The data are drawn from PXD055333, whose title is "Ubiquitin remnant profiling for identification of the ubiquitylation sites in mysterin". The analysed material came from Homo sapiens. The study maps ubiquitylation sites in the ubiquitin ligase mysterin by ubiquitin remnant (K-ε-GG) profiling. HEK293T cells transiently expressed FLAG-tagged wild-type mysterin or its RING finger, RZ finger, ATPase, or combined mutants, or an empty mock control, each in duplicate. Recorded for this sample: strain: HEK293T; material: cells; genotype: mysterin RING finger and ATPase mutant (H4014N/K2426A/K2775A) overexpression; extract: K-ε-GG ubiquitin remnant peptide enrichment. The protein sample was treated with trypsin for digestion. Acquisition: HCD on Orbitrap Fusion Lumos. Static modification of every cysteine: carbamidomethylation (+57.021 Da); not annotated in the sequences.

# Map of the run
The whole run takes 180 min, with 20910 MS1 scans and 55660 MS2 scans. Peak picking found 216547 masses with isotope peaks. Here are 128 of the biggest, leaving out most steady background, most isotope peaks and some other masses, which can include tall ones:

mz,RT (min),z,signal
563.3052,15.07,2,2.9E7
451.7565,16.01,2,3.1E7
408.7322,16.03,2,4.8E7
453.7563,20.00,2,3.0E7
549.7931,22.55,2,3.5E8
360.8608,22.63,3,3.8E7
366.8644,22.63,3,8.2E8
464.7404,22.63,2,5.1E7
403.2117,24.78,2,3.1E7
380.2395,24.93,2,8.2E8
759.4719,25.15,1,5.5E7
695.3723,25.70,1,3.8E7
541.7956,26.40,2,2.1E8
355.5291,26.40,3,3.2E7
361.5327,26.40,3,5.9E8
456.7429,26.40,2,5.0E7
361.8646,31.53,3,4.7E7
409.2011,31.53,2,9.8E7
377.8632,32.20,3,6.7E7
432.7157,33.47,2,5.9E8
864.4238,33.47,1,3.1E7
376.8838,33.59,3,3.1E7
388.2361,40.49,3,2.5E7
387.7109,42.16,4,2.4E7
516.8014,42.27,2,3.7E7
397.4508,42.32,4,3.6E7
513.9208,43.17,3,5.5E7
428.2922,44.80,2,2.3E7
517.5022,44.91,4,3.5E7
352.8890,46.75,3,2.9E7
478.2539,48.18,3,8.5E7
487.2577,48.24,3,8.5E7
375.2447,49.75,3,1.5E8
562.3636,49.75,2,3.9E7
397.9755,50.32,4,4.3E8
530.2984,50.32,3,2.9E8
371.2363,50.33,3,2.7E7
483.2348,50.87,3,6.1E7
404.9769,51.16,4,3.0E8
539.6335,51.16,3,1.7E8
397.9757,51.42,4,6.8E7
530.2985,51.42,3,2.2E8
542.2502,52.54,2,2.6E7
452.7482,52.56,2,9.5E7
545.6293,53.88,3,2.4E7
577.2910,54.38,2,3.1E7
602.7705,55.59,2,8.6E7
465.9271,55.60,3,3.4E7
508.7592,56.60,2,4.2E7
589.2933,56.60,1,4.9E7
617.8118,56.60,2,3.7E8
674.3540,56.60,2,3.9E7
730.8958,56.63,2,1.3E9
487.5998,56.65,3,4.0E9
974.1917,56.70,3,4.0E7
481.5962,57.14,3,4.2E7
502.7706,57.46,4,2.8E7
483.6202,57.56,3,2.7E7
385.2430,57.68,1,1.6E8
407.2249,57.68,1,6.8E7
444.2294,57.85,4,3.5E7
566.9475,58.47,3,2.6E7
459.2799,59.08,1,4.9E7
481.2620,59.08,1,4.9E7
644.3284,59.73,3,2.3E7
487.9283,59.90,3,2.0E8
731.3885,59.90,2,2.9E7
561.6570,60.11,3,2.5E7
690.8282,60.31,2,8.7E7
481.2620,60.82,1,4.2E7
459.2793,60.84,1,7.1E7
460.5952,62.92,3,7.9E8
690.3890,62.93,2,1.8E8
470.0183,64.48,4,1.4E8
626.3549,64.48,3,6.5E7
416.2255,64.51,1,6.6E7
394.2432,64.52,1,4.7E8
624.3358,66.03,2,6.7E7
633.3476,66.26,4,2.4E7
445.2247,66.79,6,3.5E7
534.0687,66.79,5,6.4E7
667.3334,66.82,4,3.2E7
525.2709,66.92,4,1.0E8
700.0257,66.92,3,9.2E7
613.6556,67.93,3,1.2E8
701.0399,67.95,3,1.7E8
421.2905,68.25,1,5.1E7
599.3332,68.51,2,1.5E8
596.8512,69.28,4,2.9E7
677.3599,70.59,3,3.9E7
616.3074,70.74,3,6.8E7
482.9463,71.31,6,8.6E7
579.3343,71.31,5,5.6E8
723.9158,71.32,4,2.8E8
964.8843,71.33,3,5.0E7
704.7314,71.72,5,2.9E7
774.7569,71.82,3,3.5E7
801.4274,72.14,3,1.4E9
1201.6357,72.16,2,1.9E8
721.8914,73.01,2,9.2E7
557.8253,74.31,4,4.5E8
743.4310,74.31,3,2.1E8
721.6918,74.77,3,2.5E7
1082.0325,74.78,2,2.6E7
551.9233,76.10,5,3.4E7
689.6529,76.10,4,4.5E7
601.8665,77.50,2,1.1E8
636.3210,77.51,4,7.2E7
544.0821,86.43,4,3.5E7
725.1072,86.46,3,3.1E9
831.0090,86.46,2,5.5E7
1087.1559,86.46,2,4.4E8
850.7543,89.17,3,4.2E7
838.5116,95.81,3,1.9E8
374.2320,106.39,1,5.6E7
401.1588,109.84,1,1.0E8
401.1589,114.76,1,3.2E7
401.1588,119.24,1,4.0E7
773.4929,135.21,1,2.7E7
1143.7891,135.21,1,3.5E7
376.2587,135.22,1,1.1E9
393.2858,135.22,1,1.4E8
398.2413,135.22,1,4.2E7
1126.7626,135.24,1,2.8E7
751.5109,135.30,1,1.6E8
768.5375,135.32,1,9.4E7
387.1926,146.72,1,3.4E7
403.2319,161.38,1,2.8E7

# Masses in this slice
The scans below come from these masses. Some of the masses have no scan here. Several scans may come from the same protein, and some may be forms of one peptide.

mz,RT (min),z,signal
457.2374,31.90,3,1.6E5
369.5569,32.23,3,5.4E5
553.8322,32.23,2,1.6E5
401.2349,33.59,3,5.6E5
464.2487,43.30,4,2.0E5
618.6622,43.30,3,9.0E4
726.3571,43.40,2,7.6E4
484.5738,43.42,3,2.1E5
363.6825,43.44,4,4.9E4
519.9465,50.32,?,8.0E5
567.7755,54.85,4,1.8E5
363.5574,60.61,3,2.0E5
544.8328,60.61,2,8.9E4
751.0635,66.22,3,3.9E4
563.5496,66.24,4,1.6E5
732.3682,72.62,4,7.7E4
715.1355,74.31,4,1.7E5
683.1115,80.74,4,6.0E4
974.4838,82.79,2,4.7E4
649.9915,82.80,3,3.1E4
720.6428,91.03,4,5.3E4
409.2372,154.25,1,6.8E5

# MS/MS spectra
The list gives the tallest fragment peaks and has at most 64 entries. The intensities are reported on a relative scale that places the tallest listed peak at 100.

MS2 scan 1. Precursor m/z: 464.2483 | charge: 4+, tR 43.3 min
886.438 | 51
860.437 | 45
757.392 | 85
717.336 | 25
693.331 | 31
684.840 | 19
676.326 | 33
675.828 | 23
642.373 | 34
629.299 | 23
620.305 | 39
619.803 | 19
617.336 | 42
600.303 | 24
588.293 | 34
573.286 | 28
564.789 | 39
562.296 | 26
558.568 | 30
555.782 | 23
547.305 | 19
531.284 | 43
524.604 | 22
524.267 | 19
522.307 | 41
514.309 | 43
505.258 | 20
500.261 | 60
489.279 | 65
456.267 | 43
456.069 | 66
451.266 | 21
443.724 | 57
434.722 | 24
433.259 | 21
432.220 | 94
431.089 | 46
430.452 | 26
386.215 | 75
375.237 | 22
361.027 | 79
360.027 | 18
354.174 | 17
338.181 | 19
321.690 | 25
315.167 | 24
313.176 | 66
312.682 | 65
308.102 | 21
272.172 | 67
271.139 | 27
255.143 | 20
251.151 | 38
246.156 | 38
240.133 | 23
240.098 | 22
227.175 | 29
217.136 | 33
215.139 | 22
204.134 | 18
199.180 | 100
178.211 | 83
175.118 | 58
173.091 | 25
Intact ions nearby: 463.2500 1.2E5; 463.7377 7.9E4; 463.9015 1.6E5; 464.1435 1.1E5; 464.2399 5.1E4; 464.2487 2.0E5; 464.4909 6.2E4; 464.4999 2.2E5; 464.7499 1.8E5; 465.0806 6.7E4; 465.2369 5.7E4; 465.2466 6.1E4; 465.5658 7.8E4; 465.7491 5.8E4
Candidates, best first:
1. LLK[+114.0429]EQEIEDQKNPR [0.99]
Matched peaks: 175.118 [y1], 199.180 [a2], 227.175 [b2], 255.143 [y2-NH3], 272.172 [y2], 313.176 [y5-NH3++], 321.690 [y5++], 386.215 [y3], 434.722 [y7-H2O++], 443.724 [y7++], 500.261 [y8++], 514.309 [y4], 555.782 [y9-H2O++], 564.789 [y9++], 619.803 [y10-H2O++], 620.305 [y10-NH3++], 642.373 [y5], 693.331 [y11++], 757.392 [y6], 886.438 [y7]

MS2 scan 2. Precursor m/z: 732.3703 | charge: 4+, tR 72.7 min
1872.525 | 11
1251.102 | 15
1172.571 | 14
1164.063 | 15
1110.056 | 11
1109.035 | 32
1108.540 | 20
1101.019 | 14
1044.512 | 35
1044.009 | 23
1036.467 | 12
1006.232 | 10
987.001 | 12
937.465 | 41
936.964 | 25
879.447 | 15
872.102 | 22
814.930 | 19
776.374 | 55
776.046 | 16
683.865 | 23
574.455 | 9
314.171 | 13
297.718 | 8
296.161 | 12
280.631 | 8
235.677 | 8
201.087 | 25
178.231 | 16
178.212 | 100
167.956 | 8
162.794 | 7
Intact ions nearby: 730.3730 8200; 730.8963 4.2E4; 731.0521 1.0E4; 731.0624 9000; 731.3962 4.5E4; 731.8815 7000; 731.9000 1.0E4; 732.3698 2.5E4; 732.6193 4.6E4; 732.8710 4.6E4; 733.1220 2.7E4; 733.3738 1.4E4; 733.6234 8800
Candidates, best first:
1. EALLGVQEDVDEYVKLGHEEQQK[+114.0429]R [0.45]
2. EALLGVQEDVDEYVK[+114.0429]LGHEEQQKR [0.40]
Matched peaks (best match): 201.087 [b2], 296.161 [b3-H2O], 314.171 [b3], 683.865 [y10++], 814.930 [y12++], 879.447 [y13++], 936.964 [y14++], 937.465 [b9-H2O], 1044.009 [y16++], 1044.512 [y16++ isotope], 1108.540 [y17++], 1109.035 [y17++ isotope], 1172.571 [y18++]

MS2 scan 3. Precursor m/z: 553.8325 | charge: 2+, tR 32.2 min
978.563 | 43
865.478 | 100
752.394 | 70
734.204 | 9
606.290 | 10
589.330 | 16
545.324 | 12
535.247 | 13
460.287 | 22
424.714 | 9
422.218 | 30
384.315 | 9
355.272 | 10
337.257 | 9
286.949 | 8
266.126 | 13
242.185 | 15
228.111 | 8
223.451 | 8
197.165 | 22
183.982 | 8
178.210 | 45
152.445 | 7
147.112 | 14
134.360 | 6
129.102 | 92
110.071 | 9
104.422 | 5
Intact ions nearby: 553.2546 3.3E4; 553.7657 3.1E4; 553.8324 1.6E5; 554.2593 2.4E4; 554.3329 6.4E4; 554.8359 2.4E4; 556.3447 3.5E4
Candidates, best first:
1. KLIYEK[+114.0429]AK [0.98]
Matched peaks: 129.102 [y1-H2O], 147.112 [y1], 242.185 [b2], 337.257 [b3-H2O], 355.272 [b3], 460.287 [y3], 545.324 [precursor-NH3++], 589.330 [y4], 606.290 [internal YEK[+114.0429]A], 752.394 [y5], 865.478 [y6], 978.563 [y7]

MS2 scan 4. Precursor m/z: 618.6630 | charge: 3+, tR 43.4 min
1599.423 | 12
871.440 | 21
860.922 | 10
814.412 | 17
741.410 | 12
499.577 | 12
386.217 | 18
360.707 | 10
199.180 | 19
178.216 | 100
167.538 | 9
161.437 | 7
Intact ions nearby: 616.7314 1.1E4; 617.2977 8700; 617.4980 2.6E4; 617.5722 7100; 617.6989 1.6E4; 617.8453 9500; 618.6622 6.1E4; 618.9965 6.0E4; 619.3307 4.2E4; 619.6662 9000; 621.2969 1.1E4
Candidates, best first:
1. LLKEQEIEDQK[+114.0429]NPR [0.90]
Matched peaks: 199.180 [a2], 386.217 [y3], 741.410 [b6], 814.412 [y12++], 871.440 [y6]

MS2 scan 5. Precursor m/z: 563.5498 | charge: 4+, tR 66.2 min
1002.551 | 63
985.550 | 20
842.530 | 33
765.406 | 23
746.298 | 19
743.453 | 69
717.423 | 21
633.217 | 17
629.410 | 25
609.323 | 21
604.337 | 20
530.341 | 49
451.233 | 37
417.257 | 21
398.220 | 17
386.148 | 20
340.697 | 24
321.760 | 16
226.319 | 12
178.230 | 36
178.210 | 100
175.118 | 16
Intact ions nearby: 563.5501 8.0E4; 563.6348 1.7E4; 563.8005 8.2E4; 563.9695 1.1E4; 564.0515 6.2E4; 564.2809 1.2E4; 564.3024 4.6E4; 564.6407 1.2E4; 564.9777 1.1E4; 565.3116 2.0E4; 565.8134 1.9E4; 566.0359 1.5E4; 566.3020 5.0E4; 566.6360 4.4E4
Candidates, best first:
1. IFHPNVGANGEICVNVLK[+114.0429]R [0.99]
Matched peaks: 175.118 [y1], 398.220 [b3], 417.257 [y2], 530.341 [y3], 629.410 [y4], 743.453 [y5], 765.406 [b7], 1002.551 [y7]

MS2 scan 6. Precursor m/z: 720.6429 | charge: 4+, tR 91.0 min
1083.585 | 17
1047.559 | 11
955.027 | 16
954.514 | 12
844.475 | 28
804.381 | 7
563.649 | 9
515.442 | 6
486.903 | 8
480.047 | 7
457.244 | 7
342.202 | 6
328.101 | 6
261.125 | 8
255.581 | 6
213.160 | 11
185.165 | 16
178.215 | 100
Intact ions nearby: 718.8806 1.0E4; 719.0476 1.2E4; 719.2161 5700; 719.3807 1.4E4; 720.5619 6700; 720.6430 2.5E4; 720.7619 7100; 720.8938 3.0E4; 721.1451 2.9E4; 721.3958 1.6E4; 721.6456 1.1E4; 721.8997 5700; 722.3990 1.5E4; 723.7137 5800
Candidates, best first:
1. IVEPYIAWGYPNLKSVNELIYK[+114.0429]R [0.30]
2. IVEPYIAWGYPNLK[+114.0429]SVNELIYKR [0.30]
Matched peaks (best match): 185.165 [a2], 213.160 [b2], 342.202 [b3], 844.475 [y13++], 954.514 [y15++], 1047.559 [y16++]

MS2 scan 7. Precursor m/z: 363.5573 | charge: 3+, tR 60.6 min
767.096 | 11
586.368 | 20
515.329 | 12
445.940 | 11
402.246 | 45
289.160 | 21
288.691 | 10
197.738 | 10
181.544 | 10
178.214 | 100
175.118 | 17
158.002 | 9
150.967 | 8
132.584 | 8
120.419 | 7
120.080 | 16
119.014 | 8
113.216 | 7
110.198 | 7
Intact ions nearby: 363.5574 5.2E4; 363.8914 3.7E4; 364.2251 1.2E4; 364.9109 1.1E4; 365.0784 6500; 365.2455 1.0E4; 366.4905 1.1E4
Candidates, best first:
1. FK[+114.0429]LALINR [0.99]
Matched peaks: 120.080 [Imm-F], 175.118 [y1], 289.160 [y2], 402.246 [y3], 515.329 [y4], 586.368 [y5]

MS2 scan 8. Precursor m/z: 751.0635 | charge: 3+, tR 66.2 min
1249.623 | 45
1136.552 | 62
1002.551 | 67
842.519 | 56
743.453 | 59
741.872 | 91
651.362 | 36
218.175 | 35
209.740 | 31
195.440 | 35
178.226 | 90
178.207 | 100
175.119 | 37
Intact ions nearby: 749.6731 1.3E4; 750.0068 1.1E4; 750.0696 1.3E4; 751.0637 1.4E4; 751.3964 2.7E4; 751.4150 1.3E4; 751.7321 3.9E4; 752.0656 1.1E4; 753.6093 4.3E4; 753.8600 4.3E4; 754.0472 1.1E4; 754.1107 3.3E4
Same neutral mass as scan 5, in a different charge state and at about the same time. Shared peaks include scan 5's y1, y5 and y7.
Candidates, best first:
1. IFHPNVGANGEICVNVLK[+114.0429]R [0.90]
Matched peaks: 175.119 [y1], 651.362 [y10++], 743.453 [y5], 842.519 [y6], 1002.551 [y7], 1136.552 [b11], 1249.623 [b12]

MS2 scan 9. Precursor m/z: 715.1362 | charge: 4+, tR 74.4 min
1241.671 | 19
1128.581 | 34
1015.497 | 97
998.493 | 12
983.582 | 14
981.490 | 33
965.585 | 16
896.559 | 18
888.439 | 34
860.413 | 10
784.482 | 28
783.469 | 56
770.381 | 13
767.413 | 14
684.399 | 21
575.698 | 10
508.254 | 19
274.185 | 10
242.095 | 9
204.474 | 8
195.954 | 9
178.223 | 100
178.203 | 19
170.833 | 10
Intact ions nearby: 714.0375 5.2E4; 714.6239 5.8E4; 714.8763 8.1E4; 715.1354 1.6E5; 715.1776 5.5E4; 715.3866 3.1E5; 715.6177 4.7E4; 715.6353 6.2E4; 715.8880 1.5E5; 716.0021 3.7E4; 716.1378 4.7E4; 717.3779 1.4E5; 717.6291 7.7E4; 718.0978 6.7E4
Candidates, best first:
1. KGLINTGVLSVGADQYLLPK[+114.0429]DYHNK [0.90]
Matched peaks: 508.254 [y7++], 684.399 [b7], 783.469 [b8], 888.439 [y14++], 896.559 [b9], 965.585 [b10-H2O], 981.490 [y16++], 983.582 [b10], 1015.497 [y7], 1128.581 [y8], 1241.671 [y9]

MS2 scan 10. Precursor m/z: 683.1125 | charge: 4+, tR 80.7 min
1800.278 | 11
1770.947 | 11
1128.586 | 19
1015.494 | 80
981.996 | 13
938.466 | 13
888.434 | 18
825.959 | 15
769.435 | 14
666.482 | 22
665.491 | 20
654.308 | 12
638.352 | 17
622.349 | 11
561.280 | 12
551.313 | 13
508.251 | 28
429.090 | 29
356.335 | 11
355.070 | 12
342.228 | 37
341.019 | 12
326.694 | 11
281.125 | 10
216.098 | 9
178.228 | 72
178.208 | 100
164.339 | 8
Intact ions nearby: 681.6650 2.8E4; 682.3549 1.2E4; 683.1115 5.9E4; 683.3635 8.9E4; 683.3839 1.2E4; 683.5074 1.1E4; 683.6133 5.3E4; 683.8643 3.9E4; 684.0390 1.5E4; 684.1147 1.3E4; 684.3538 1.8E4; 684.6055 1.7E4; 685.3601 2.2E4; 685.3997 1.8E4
Compared with scan 9, this peptide measures about 128.09 Da lighter. Shared peaks include that scan's y7, y7++, y8 and y14++.
Candidates, best first:
1. GLINTGVLSVGADQYLLPK[+114.0429]DYHNK [0.60]
Matched peaks: 508.251 [y7++], 561.280 [y4], 638.352 [b7-NH3], 888.434 [y14++], 1015.494 [y7], 1128.586 [y8]

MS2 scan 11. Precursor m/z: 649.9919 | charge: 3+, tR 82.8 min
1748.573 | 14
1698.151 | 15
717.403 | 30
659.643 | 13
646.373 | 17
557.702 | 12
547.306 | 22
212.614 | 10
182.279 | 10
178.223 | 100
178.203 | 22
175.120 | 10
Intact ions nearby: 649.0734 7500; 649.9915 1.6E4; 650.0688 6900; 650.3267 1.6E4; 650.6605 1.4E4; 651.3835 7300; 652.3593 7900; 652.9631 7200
Candidates, best first:
1. [-17.0265]-QLDFNSSK[+114.0429]DVAVMQLR [0.90]
Matched peaks: 175.120 [y1], 547.306 [y4], 646.373 [y5], 717.403 [y6]

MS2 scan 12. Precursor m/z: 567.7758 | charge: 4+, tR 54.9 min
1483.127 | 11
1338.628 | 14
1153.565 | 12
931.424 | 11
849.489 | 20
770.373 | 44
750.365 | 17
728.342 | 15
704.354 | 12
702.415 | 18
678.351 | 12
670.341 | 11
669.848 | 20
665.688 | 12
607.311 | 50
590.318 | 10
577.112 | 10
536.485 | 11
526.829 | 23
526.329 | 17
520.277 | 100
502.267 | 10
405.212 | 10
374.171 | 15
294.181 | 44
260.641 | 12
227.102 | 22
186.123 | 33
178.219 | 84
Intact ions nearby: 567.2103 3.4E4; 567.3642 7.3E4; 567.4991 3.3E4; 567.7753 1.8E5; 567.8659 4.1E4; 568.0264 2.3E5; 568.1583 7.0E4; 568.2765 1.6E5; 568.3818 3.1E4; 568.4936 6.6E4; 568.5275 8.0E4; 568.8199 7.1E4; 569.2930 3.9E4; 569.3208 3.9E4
Candidates, best first:
1. GKPVEK[+114.0429]CPLSGACYSPEFK [0.75]
2. GK[+114.0429]PVEKCPLSGACYSPEFK [0.15]
Matched peaks (best match): 186.123 [b2], 227.102 [internal PE], 260.641 [y4++], 294.181 [y2], 374.171 [internal PEF], 405.212 [y3-H2O], 502.267 [y4-H2O], 520.277 [y4], 607.311 [y5], 669.848 [b12++], 728.342 [internal PVEK[+114.0429]C], 770.373 [y6], 1338.628 [y12-NH3]

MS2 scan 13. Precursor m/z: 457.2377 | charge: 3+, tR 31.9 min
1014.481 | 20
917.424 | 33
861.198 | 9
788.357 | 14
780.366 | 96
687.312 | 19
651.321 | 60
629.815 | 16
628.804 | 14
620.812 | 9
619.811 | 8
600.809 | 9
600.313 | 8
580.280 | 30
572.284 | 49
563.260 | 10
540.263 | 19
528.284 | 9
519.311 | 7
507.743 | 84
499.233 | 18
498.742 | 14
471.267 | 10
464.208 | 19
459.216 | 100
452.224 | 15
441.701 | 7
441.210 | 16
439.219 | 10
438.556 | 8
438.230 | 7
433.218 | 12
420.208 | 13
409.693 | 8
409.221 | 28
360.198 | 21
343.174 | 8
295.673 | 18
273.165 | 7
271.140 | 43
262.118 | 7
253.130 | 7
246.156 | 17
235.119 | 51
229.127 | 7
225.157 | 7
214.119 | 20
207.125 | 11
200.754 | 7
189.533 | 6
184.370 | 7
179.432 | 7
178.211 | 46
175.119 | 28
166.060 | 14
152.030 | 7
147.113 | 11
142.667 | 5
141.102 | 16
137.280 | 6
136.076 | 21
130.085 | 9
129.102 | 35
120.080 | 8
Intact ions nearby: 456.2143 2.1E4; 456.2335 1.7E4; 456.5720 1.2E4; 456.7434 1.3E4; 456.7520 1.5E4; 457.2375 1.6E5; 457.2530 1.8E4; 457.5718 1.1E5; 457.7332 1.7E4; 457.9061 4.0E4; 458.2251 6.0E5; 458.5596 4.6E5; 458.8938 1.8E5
Candidates, best first:
1. LK[+114.0429]PHEAQNYR [0.99]
Matched peaks: 136.076 [Imm-Y], 175.119 [y1], 207.125 [internal PH-CO], 235.119 [internal PH], 295.673 [b4++], 360.198 [b5++], 452.224 [y3], 459.216 [y7++], 498.742 [y8-H2O++], 499.233 [y8-NH3++], 507.743 [y8++], 563.260 [y4-NH3], 580.280 [y4], 619.811 [y9-H2O++], 628.804 [y9++], 651.321 [y5], 780.366 [y6], 917.424 [y7], 1014.481 [y8]

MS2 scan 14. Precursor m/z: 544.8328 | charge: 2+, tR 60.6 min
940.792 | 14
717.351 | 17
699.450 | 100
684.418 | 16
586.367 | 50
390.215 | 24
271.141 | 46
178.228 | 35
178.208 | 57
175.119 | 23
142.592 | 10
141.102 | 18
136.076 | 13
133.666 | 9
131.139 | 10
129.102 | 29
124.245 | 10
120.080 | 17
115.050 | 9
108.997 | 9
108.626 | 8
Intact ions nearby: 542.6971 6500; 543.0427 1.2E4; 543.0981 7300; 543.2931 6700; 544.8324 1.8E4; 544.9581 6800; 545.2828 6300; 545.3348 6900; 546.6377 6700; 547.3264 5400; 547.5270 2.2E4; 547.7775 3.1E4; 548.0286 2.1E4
Candidates, best first:
1. FK[+114.0429]LALINR [0.90]
Matched peaks: 120.080 [Imm-F], 175.119 [y1], 390.215 [b2], 586.367 [y5], 699.450 [y6]

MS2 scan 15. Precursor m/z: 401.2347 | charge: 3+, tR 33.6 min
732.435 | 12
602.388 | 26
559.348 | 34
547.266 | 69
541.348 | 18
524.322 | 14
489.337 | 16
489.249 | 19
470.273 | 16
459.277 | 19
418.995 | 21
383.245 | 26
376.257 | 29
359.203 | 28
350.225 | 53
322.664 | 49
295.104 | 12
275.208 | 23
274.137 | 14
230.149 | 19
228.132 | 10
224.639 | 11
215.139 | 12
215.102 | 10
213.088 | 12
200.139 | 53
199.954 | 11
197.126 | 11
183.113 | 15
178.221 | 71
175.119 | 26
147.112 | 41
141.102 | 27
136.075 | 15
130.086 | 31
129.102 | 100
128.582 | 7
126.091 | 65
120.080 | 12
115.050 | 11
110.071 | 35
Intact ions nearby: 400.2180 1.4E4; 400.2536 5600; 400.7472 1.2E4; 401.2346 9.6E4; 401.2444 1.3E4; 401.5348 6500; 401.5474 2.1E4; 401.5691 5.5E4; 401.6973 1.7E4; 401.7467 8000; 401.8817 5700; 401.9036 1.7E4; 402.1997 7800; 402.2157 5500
Candidates, best first:
1. NLK[+114.0429]NEITKK [0.99]
Matched peaks: 129.102 [y1-H2O], 130.086 [y1-NH3], 147.112 [y1], 200.139 [a2], 228.132 [b2], 275.208 [y2], 376.257 [y3], 470.273 [b3], 489.337 [y4], 732.435 [y6]

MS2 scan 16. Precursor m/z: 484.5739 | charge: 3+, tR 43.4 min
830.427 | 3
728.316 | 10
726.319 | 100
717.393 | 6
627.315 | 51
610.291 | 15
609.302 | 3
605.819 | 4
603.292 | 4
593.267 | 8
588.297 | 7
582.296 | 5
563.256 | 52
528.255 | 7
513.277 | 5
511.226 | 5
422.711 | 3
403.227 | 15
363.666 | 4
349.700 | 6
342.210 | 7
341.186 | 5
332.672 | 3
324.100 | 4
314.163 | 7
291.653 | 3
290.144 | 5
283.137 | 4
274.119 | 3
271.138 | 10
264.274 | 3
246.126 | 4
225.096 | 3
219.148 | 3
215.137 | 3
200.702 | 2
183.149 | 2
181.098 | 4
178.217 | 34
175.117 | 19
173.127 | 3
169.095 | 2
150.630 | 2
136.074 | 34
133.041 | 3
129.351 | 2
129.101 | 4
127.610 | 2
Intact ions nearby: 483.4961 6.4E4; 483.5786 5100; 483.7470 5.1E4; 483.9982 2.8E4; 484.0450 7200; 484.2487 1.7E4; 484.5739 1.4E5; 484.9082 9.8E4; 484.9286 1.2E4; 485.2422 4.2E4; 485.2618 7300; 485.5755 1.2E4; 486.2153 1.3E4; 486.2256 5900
Candidates, best first:
1. VK[+114.0429]GNNVYCLDR [0.99]
Matched peaks: 133.041 [Imm-C(cam)], 136.074 [Imm-Y], 175.117 [y1], 246.126 [internal CL-CO], 274.119 [internal CL], 290.144 [y2], 314.163 [b5++], 324.100 [internal YC], 342.210 [b2], 363.666 [y5++], 403.227 [y3], 513.277 [b4], 563.256 [y4], 609.302 [b5-H2O], 610.291 [b5-NH3], 627.315 [b5], 726.319 [y5]

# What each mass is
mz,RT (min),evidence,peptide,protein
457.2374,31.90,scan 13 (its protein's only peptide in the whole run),LK[+114.0429]PHEAQNYR,TMEM163 (rests on one peptide)
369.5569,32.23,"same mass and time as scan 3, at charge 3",KLIYEK[+114.0429]AK,RPL7
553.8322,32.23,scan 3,KLIYEK[+114.0429]AK,RPL7
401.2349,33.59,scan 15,NLK[+114.0429]NEITKK,COPA
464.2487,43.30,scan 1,LLK[+114.0429]EQEIEDQKNPR,SPTLC1
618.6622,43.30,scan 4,LLKEQEIEDQK[+114.0429]NPR,SPTLC1
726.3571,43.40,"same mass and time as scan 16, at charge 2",VK[+114.0429]GNNVYCLDR,COPA
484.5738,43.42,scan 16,VK[+114.0429]GNNVYCLDR,COPA
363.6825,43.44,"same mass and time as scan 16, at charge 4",VK[+114.0429]GNNVYCLDR,COPA
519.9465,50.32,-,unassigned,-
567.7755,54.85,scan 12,GKPVEK[+114.0429]CPLSGACYSPEFK (site uncertain),COPA
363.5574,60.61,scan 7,FK[+114.0429]LALINR,COPA
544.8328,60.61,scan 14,FK[+114.0429]LALINR,COPA
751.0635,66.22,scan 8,IFHPNVGANGEICVNVLK[+114.0429]R,UBE2S
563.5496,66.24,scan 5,IFHPNVGANGEICVNVLK[+114.0429]R,UBE2S
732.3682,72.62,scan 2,EALLGVQEDVDEYVKLGHEEQQK[+114.0429]R (site uncertain),RCN2
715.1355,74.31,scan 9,KGLINTGVLSVGADQYLLPK[+114.0429]DYHNK,KDM1B
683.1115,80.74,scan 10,GLINTGVLSVGADQYLLPK[+114.0429]DYHNK (uncertain),"KDM1B, if the peptide is right"
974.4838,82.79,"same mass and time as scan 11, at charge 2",[-17.0265]-QLDFNSSK[+114.0429]DVAVMQLR,COPA
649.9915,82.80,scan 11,[-17.0265]-QLDFNSSK[+114.0429]DVAVMQLR,COPA
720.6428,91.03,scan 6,IVEPYIAWGYPNLKSVNELIYK[+114.0429]R (only a guess),"RPL7, if the peptide is right"
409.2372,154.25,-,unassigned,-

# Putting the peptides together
- Scans 7, 11, 12, 14, 15 and 16: 5 peptides of Coatomer subunit alpha (COPA, P53621). These scans cover residues 343-358, 439-447, 573-583, 599-606 and 1179-1197 of its 1224 residues.